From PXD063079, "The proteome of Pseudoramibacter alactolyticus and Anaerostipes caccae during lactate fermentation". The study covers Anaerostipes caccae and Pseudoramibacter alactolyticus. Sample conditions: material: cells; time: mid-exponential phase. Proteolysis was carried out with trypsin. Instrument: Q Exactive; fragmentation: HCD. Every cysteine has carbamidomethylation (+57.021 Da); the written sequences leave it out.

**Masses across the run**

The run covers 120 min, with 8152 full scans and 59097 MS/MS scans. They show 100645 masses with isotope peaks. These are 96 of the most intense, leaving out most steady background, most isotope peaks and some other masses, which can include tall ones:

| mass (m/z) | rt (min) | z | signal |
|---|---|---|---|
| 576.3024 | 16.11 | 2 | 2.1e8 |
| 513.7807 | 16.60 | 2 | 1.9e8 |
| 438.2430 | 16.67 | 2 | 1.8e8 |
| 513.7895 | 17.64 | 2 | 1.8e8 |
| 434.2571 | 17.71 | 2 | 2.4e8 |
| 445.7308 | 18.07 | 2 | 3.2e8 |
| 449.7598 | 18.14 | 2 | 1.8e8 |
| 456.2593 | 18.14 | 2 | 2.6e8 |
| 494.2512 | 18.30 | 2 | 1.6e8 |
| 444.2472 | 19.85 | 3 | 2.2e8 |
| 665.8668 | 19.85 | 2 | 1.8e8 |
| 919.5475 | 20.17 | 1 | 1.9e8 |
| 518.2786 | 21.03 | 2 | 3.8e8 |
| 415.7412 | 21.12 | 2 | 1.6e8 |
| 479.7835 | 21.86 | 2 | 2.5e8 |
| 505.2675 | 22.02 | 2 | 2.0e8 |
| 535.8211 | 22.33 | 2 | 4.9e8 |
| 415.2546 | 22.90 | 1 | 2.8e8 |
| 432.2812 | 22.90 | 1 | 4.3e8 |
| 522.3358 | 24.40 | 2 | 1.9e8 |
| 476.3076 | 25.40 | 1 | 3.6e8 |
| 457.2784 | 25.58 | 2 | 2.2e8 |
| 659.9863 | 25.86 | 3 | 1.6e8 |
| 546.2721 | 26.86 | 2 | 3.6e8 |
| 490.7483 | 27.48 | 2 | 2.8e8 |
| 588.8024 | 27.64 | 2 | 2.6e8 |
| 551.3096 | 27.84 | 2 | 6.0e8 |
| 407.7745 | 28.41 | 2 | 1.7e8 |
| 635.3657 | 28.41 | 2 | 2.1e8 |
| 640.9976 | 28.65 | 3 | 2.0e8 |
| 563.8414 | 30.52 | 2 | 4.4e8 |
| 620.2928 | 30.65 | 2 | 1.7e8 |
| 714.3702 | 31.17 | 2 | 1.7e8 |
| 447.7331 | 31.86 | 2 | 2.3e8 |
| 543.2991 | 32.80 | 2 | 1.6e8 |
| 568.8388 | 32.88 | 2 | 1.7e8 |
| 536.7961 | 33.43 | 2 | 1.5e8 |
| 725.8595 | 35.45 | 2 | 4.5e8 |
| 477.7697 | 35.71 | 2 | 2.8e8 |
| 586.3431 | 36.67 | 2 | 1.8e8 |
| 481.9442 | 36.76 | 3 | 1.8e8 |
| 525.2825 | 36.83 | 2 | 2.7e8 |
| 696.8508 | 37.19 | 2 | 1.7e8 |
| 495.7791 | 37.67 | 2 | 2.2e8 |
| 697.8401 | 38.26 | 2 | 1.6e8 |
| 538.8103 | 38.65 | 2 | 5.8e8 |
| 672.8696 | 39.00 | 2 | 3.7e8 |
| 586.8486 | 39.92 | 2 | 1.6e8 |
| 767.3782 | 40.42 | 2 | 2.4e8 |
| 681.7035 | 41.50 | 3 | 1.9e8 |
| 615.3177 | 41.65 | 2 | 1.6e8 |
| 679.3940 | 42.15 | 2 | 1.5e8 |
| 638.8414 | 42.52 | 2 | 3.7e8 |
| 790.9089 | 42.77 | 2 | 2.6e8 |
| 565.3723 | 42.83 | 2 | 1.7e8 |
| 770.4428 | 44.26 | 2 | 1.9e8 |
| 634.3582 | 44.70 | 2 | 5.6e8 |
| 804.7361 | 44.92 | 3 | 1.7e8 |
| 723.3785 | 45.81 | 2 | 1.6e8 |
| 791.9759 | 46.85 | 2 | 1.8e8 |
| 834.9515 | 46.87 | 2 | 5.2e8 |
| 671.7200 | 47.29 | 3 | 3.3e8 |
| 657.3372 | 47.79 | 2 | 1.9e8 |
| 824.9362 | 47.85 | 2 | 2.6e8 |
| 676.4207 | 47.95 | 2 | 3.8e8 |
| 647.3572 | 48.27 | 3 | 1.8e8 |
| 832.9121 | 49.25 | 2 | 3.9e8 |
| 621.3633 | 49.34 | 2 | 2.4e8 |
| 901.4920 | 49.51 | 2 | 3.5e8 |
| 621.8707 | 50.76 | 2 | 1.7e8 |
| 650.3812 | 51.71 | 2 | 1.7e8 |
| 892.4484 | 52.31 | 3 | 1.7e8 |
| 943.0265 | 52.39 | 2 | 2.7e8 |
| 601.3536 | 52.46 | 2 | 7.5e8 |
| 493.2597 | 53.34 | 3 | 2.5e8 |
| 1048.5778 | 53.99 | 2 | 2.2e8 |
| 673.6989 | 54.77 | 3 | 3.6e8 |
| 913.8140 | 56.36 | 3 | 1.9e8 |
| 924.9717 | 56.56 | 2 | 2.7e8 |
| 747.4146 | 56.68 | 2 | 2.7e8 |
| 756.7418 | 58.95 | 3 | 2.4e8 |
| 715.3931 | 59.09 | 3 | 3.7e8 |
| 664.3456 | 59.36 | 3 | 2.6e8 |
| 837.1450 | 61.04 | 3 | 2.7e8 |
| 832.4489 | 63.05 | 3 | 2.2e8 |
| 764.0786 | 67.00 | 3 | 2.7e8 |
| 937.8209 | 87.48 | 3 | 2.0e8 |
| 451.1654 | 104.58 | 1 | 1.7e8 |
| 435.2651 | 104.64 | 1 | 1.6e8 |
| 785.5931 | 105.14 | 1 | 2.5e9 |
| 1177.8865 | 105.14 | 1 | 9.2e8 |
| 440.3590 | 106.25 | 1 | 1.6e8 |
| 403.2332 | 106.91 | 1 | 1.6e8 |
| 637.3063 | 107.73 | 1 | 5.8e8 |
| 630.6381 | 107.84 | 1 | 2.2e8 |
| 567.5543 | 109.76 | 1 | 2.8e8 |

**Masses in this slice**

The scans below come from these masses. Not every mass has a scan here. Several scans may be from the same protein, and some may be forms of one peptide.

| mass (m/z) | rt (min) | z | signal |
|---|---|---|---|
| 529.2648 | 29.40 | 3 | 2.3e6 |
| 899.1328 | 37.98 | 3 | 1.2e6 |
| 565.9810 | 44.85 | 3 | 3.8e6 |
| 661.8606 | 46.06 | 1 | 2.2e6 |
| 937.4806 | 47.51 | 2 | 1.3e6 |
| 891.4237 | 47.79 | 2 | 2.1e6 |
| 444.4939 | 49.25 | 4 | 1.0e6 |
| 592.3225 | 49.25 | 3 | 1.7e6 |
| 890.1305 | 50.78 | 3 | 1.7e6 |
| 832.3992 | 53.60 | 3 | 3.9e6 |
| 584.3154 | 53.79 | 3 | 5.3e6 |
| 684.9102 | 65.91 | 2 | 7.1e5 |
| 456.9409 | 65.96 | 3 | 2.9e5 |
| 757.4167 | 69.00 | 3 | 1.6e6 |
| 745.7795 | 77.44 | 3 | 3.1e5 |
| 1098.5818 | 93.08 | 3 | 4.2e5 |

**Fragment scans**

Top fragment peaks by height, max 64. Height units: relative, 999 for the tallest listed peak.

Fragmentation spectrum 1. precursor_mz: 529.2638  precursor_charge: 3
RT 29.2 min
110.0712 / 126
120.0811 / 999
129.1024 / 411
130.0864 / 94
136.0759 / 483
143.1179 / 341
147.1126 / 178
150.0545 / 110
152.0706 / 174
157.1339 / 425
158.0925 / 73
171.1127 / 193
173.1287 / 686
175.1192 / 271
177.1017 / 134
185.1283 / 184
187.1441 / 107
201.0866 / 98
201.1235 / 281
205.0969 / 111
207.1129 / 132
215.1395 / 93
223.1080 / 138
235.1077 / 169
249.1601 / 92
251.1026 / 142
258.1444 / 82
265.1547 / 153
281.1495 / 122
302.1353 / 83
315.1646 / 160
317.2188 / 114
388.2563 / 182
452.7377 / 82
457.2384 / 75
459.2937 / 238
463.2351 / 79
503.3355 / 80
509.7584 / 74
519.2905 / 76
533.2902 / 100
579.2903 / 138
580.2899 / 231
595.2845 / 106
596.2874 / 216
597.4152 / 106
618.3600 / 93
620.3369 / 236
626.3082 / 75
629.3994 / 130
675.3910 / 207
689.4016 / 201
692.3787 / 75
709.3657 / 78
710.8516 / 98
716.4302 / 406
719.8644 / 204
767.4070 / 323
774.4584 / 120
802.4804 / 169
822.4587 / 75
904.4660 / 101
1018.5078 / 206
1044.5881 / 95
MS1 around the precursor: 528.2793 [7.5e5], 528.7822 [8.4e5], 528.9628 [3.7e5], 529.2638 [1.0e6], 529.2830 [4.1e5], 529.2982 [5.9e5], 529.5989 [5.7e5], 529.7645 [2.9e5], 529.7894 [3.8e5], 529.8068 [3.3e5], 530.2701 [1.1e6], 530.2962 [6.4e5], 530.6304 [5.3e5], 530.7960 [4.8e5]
Candidate: FGSYINHFTGTSVR, high, 99%
Marked peaks: 110.07 -> immonium H; 120.08 -> immonium F; 136.08 -> immonium Y; 158.09 -> y1-NH3+; 175.12 -> y1+; 177.10 -> a2+; 205.10 -> b2+; 452.74 -> y8++; 509.76 -> y9++; 519.29 -> y5+; 620.34 -> y6+; 710.85 -> y13-H2O++; 719.86 -> y13++; 767.41 -> y7+; 904.47 -> y8+; 1018.51 -> y9+

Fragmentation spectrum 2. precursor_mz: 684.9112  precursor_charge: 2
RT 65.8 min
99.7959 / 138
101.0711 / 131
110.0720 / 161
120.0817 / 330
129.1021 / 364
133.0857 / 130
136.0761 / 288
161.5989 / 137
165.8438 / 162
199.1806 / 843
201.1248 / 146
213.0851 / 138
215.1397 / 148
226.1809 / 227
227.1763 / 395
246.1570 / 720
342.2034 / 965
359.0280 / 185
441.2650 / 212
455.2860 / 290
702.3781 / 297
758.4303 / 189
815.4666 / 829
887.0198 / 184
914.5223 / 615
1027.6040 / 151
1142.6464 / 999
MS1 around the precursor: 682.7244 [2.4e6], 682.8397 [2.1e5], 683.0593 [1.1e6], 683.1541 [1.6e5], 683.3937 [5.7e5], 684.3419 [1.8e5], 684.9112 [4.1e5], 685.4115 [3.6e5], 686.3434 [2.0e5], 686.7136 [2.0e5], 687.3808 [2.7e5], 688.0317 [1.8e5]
Candidate: LIDIVIELVDAR, high, 99%
Marked peaks: 199.18 -> a2+; 227.18 -> b2+; 246.16 -> y2+; 342.20 -> b3+; 455.29 -> b4+; 702.38 -> y6+; 815.47 -> y7+; 914.52 -> y8+; 1027.60 -> y9+; 1142.65 -> y10+

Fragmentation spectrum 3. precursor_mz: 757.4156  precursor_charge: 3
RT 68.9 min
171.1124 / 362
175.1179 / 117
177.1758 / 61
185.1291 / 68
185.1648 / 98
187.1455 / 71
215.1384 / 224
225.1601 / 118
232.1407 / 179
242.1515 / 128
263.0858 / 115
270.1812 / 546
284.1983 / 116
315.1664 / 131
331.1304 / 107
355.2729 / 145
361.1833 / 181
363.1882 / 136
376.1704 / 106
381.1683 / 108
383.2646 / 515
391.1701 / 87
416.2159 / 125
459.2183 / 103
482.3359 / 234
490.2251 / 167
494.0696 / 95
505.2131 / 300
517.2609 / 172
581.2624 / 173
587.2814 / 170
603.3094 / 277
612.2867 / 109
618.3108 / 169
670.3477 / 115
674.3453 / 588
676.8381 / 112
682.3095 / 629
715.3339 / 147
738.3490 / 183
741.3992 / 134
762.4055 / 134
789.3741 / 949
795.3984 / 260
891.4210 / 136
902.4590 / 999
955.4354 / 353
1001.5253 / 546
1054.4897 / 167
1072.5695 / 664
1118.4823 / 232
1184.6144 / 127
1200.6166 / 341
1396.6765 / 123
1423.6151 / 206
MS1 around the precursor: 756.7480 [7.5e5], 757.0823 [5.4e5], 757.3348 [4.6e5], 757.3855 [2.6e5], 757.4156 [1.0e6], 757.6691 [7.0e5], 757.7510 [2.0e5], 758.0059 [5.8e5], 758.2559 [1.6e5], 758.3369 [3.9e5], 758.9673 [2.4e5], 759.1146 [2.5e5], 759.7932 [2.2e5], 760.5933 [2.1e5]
Candidate: VAVLVSGGGTNLQAVIDAIEEGR selected as M+2, high, 98%
Marked peaks: 171.11 -> b2+; 175.12 -> y1+; 185.13 -> AI internal; 232.14 -> y2+; 242.15 -> LQ internal; 270.18 -> b3+; 284.20 -> AVL internal; 355.27 -> a4+; 361.18 -> y3+; 383.26 -> b4+; 482.34 -> b5+; 490.23 -> y4+; 603.31 -> y5+; 674.35 -> y6+; 789.37 -> y7+; 902.46 -> y8+; 1001.53 -> y9+; 1072.57 -> y10+; 1200.62 -> y11+

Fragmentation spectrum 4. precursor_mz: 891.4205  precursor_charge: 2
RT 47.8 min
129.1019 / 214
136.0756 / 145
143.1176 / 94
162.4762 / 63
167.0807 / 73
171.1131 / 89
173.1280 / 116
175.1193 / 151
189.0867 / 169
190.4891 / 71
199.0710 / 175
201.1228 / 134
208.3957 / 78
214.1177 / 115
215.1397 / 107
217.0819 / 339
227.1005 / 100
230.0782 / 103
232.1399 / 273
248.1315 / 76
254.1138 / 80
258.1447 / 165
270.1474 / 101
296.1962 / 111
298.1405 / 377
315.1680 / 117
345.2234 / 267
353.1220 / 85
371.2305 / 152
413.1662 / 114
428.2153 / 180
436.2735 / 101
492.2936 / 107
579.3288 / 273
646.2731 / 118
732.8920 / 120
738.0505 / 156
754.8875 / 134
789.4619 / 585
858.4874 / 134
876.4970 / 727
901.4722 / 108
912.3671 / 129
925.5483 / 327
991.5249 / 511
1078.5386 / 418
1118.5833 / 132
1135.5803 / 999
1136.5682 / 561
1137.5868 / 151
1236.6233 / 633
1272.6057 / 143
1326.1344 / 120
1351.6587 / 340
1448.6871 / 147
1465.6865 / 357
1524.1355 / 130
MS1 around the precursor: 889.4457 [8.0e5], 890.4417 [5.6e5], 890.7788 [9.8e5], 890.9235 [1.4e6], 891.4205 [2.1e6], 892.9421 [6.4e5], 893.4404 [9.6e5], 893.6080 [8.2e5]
Candidate: DTVNDTGSDSPLSFLGR selected as M+1, high, 99%
Marked peaks: 143.12 -> LG-CO internal; 171.11 -> LG internal; 173.13 -> TV-CO internal; 175.12 -> y1+; 189.09 -> a2+; 199.07 -> b2-H2O+; 201.12 -> TV internal; 214.12 -> VN internal; 217.08 -> b2+; 230.08 -> ND internal; 232.14 -> y2+; 298.14 -> b3-H2O+; 315.17 -> TVN internal; 345.22 -> y3+; 413.17 -> b4-NH3+; 492.29 -> y4+; 579.33 -> y5+; 646.27 -> b6+; 789.46 -> y7+; 858.49 -> y8-H2O+; 876.50 -> y8+; 991.52 -> y9+; 1078.54 -> y10+; 1135.58 -> y11+; 1236.62 -> y12+; 1351.66 -> y13+; 1448.69 -> y14-NH3+; 1465.69 -> y14+

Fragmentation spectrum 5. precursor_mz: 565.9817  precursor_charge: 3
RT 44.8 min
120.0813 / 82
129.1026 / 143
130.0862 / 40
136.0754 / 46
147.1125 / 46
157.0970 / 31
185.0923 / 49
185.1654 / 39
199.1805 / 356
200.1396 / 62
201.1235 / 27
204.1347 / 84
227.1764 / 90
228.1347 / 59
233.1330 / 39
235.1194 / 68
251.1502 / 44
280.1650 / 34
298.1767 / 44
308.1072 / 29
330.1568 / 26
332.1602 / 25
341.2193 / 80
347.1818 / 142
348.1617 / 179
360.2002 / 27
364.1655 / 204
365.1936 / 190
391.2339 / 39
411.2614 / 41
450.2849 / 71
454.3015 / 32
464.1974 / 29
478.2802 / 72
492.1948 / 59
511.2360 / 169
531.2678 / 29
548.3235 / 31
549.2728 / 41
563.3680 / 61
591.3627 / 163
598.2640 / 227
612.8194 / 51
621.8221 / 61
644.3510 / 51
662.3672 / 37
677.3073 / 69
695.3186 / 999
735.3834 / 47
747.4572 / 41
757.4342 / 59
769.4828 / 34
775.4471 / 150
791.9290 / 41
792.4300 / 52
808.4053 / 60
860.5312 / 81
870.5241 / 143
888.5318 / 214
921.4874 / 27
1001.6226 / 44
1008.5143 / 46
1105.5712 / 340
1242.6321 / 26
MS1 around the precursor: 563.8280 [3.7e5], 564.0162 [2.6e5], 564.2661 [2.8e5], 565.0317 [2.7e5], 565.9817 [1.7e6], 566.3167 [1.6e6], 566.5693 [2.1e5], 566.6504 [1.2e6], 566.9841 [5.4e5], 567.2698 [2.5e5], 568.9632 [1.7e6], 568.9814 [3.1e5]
Candidate: IINIHPSLIPSFCGK, high, 99%
Marked peaks: 120.08 -> immonium F; 129.10 -> y1-H2O+; 130.09 -> y1-NH3+; 147.11 -> y1+; 157.10 -> PS-CO internal; 185.09 -> PS internal; 199.18 -> a2+; 200.14 -> IN-CO internal; 201.12 -> SL internal; 204.13 -> y2+; 227.18 -> b2+; 228.13 -> IN internal; 235.12 -> HP internal; 251.15 -> IH internal; 280.17 -> PSL-H2O internal; 298.18 -> PSL internal; 308.11 -> FC internal; 332.16 -> PSF internal; 341.22 -> b3+; 348.16 -> y6++; 364.17 -> y3+; 365.19 -> NIH internal; 411.26 -> PSLI internal; 454.30 -> b4+; 478.28 -> INIH internal; 492.19 -> PSFC internal; 511.24 -> y4+; 563.37 -> a5+; 591.36 -> b5+; 598.26 -> y5+; 612.82 -> y11-H2O++; 621.82 -> y11++; 677.31 -> y6-H2O+; 695.32 -> y6+; 735.38 -> y13++; 747.46 -> a7+; 757.43 -> b7-H2O+; 775.45 -> b7+; 791.93 -> y14++; 792.43 -> y14++ isotope; 808.41 -> y7+; 860.53 -> a8+; 870.52 -> b8-H2O+; 888.53 -> b8+; 921.49 -> y8+; 1001.62 -> b9+; 1008.51 -> y9+; 1105.57 -> y10+; 1242.63 -> y11+

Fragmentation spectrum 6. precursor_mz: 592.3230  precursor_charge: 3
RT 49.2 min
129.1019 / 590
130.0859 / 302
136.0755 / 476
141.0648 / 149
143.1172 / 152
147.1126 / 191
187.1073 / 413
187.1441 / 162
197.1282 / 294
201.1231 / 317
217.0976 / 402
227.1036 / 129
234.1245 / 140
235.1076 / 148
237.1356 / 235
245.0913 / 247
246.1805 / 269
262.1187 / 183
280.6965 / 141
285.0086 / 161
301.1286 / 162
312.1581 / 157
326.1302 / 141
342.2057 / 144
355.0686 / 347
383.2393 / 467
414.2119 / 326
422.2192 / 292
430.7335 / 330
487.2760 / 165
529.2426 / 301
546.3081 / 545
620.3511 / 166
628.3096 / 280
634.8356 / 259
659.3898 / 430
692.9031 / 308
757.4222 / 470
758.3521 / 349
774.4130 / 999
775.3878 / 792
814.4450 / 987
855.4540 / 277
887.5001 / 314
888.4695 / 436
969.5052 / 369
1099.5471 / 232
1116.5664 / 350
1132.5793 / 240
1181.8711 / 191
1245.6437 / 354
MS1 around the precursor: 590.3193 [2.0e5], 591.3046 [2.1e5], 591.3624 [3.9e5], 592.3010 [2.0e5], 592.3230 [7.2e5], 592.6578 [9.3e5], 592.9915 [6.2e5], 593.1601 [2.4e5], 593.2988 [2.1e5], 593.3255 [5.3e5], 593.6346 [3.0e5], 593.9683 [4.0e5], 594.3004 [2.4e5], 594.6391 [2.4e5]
Candidate: FNEIRDILDIYHVK, high, 99%
Marked peaks: 129.10 -> y1-H2O+; 130.09 -> y1-NH3+; 136.08 -> immonium Y; 147.11 -> y1+; 234.12 -> a2+; 237.14 -> HV internal; 245.09 -> b2-NH3+; 246.18 -> y2+; 262.12 -> b2+; 301.13 -> YH internal; 342.21 -> DIL internal; 383.24 -> y3+; 414.21 -> IYH internal; 529.24 -> DIYH internal; 546.31 -> y4+; 659.39 -> y5+; 692.90 -> y11++; 757.42 -> y12++; 758.35 -> b6-NH3+; 774.41 -> y6+; 814.45 -> y13++; 887.50 -> y7+; 888.47 -> b7+; 1099.55 -> b9-NH3+; 1116.57 -> b9+

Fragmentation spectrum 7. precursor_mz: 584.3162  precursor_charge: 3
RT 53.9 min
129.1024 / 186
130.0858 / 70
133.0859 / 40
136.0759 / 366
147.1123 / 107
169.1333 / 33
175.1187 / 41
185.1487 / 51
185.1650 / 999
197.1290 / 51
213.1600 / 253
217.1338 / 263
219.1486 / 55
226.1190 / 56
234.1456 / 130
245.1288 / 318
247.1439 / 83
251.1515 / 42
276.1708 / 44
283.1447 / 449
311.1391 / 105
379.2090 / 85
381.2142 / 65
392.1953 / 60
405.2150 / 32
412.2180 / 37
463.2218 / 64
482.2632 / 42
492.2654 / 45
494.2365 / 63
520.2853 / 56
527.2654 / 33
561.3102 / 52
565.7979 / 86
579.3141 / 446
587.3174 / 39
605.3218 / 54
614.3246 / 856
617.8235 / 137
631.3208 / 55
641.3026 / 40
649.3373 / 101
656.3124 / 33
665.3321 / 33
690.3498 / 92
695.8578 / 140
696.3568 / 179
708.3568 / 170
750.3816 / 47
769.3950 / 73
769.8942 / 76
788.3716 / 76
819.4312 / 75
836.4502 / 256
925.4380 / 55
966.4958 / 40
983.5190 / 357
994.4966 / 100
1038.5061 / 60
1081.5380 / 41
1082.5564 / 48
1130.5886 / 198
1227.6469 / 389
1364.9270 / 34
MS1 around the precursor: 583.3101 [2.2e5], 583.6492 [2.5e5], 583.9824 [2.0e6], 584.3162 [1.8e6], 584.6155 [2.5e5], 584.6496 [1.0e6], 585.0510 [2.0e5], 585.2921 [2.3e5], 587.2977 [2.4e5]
Candidate: LVFYPFFKEPTFSK selected as M+1, high, 99%
Marked peaks: 129.10 -> y1-H2O+; 130.09 -> y1-NH3+; 136.08 -> immonium Y; 147.11 -> y1+; 185.17 -> a2+; 213.16 -> b2+; 217.13 -> PF-CO internal; 219.15 -> VF-CO internal; 234.15 -> y2+; 245.13 -> PF internal; 247.14 -> VF internal; 276.17 -> FK internal; 283.14 -> FY-CO internal; 311.14 -> FY internal; 381.21 -> y3+; 392.20 -> PFF internal; 405.22 -> FKE internal; 482.26 -> y4+; 492.27 -> y8++; 561.31 -> y5-H2O+; 565.80 -> y9++; 579.31 -> y5+; 605.32 -> y10-H2O++; 614.32 -> y10++; 649.34 -> PFFKE internal; 690.35 -> y6-H2O+; 695.86 -> y11++; 696.36 -> y11++ isotope; 708.36 -> y6+; 750.38 -> b12-NH3++; 769.40 -> y12++; 769.89 -> y12++ isotope; 819.43 -> y7-NH3+; 836.45 -> y7+; 966.50 -> y8-NH3+; 983.52 -> y8+; 1130.59 -> y9+; 1227.65 -> y10+

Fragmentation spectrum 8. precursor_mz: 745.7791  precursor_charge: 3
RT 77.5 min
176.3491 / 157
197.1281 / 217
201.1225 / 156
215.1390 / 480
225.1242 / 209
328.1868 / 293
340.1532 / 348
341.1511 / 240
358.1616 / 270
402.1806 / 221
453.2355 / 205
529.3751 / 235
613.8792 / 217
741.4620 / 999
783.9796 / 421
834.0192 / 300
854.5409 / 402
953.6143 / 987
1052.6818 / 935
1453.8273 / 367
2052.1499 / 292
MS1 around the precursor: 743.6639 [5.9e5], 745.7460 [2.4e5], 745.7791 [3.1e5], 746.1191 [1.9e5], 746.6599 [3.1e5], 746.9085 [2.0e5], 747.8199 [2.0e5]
Candidate: EIDLVVLAGCLVVIPDKIIR, fairly high, 90%
Marked peaks: 215.14 -> a2+; 225.12 -> b2-H2O+; 328.19 -> DLV internal; 340.15 -> b3-H2O+; 358.16 -> b3+; 402.18 -> LAGC internal; 453.24 -> b4-H2O+; 529.38 -> y4+; 741.46 -> y6+; 783.98 -> y14++; 854.54 -> y7+; 953.61 -> y8+; 1052.68 -> y9+; 1453.83 -> y13+

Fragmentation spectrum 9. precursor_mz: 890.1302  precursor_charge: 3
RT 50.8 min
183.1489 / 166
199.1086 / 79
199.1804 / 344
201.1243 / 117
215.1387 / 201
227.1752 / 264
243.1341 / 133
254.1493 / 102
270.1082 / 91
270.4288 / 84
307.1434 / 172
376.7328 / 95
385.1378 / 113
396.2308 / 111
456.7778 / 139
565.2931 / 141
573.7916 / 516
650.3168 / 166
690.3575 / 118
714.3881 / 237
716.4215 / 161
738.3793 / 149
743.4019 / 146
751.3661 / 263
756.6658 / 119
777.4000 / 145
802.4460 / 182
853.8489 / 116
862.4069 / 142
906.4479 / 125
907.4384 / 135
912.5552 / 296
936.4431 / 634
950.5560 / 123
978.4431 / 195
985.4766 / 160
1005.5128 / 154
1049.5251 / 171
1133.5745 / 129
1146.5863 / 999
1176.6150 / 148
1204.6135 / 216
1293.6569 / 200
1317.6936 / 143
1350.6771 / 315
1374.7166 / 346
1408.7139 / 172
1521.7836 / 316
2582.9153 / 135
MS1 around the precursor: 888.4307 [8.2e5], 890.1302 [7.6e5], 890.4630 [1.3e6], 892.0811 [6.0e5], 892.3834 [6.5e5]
Candidate: LLEGCPVHVGAAIGFPLGQTTLECK selected as M+1, high, 99%
Marked peaks: 199.18 -> a2+; 215.14 -> TL internal; 227.18 -> b2+; 243.13 -> LE internal; 307.14 -> y2+; 573.79 -> y10++; 650.32 -> y5+; 751.37 -> y6+; 906.45 -> b8+; 936.44 -> y8+; 1005.51 -> b9+; 1049.53 -> y9+; 1133.57 -> b11+; 1146.59 -> y10+; 1176.62 -> a12+; 1204.61 -> b12+; 1293.66 -> y11+; 1317.69 -> b13+; 1350.68 -> y12+; 1374.72 -> b14+; 1521.78 -> b15+

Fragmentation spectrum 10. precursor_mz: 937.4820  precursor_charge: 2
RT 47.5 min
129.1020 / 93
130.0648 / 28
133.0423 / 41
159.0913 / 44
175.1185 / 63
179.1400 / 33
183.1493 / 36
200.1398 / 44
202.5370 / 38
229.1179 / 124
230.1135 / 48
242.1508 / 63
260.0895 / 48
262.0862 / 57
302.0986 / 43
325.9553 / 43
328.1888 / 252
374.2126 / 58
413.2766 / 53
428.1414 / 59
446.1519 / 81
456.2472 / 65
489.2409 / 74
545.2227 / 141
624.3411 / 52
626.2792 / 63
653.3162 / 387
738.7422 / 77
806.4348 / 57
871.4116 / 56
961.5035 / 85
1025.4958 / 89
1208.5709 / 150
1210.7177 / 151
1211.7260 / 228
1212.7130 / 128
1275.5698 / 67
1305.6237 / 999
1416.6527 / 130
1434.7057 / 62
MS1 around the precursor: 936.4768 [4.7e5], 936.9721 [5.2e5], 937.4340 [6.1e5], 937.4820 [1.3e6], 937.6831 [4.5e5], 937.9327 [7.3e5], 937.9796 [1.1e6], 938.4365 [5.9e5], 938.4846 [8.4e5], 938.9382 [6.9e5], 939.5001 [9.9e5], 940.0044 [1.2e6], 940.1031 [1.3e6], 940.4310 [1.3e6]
Candidate: IDVIQPPFSMVNQTER, fairly high, 90%
Marked peaks: 175.12 -> y1+; 229.12 -> b2+; 230.11 -> QT internal; 242.15 -> IQ internal; 328.19 -> b3+; 456.25 -> DVIQ internal; 653.32 -> y11++; 1208.57 -> y10+; 1305.62 -> y11+; 1416.65 -> y12-NH3+

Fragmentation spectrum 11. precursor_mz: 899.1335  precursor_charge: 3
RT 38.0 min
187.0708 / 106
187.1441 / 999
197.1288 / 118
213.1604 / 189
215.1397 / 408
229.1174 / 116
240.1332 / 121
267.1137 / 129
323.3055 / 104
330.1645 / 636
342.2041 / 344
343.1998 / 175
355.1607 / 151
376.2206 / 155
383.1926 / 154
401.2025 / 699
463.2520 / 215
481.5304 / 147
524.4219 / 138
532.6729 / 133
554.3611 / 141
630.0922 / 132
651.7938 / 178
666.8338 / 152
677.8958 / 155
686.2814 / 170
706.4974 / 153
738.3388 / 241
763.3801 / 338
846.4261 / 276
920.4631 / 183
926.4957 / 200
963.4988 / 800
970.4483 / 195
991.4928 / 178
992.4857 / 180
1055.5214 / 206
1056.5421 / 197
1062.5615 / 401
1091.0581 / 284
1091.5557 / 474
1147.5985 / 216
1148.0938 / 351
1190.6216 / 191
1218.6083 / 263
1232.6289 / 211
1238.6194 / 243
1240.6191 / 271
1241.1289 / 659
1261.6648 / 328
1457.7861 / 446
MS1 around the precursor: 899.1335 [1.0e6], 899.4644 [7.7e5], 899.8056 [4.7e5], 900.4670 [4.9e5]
Candidate: TLDAIAEEHEKPVAQVSINWSTQK selected as M+1, high, 99%
Marked peaks: 187.07 -> DA internal; 187.14 -> a2+; 197.13 -> b2-H2O+; 215.14 -> b2+; 229.12 -> LD internal; 330.16 -> b3+; 376.22 -> y3+; 383.19 -> b4-H2O+; 401.20 -> b4+; 463.25 -> y4+; 763.38 -> y6+; 926.50 -> y16++; 963.50 -> y8+; 1055.52 -> y18++; 1062.56 -> y9+; 1091.06 -> y19++; 1091.56 -> y19++ isotope; 1147.60 -> y20++; 1148.09 -> y20++ isotope; 1190.62 -> y10+; 1240.62 -> y22++; 1241.13 -> y22++ isotope; 1261.66 -> y11+; 1457.79 -> y13+

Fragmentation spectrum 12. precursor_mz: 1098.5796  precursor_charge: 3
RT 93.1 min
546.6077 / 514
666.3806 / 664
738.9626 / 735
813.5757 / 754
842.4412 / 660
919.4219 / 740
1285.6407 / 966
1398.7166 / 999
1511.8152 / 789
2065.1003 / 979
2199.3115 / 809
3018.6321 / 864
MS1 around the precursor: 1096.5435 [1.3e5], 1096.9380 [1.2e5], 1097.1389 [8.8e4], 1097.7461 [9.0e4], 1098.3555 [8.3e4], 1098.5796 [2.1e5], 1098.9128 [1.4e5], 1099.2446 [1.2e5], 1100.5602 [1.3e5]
Candidate: IM(ox)EQAEWVILPEVINLIAEGSVSVSEGHVK selected as M+1, very low, 35%; alternatively IMEQAEW(ox)VILPEVINLIAEGSVSVSEGHVK selected as M+1, very low, 10%; alternatively IM(ox)EQAEWVILPEVIN(deam)LIAEGSVSVSEGHVK, very low, 10%
Marked peaks for the first candidate: 666.38 -> PEVINL internal; 842.44 -> y8+; 1285.64 -> y13+; 1398.72 -> y14+; 1511.82 -> y15+

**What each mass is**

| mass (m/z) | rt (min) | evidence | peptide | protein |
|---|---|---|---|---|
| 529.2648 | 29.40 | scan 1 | FGSYINHFTGTSVR | Oxidoreductase, aldo/keto reductase family protein (B0MIH4) |
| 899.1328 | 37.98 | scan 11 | TLDAIAEEHEKPVAQVSINWSTQK selected as M+1 | Oxidoreductase, aldo/keto reductase family protein (B0MIH4) |
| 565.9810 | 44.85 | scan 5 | IINIHPSLIPSFCGK | purN |
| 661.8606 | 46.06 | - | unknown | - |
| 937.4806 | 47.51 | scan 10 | IDVIQPPFSMVNQTER | Oxidoreductase, aldo/keto reductase family protein (B0MIH4) |
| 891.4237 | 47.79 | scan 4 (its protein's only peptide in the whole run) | DTVNDTGSDSPLSFLGR selected as M+1 | Uncharacterized protein (B0MDP9) (rests on one peptide) |
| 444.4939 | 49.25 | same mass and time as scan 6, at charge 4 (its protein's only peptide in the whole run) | FNEIRDILDIYHVK | Uncharacterized protein (B0MDP9) (rests on one peptide) |
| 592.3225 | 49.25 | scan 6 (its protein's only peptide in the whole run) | FNEIRDILDIYHVK | Uncharacterized protein (B0MDP9) (rests on one peptide) |
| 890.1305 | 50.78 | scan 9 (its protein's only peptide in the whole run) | LLEGCPVHVGAAIGFPLGQTTLECK selected as M+1 | deoC (rests on one peptide) |
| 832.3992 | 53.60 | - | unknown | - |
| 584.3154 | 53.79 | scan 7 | LVFYPFFKEPTFSK selected as M+1 | Oxidoreductase, aldo/keto reductase family protein (B0MIH4) |
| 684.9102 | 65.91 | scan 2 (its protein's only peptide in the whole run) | LIDIVIELVDAR | ylqF (rests on one peptide) |
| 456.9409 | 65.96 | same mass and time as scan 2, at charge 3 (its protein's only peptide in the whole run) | LIDIVIELVDAR | ylqF (rests on one peptide) |
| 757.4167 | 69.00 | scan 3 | VAVLVSGGGTNLQAVIDAIEEGR selected as M+2 | purN |
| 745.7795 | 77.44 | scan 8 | EIDLVVLAGCLVVIPDKIIR | purN |
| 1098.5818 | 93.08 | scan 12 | IM(ox)EQAEWVILPEVINLIAEGSVSVSEGHVK selected as M+1 (only a guess) | purN, if the peptide is right |

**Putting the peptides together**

- Scans 1, 7, 10 and 11: 4 peptides of Oxidoreductase, aldo/keto reductase family protein (ANACAC_03429, B0MIH4, Anaerostipes caccae). These scans cover residues 88-101, 176-191, 232-245 and 252-275 of its 320 residues.
- Scans 3, 5 and 8: 3 peptides of Phosphoribosylglycinamide formyltransferase (purN, B0MGP8, Anaerostipes caccae). These scans cover residues 4-26, 81-100 and 106-120 of its 208 residues. Scan 12 may belong here too.
- Scans 4 and 6: 2 peptides of Uncharacterized protein (ANACAC_01692, B0MDP9, Anaerostipes caccae). These scans cover residues 17-30 and 37-53 of its 101 residues.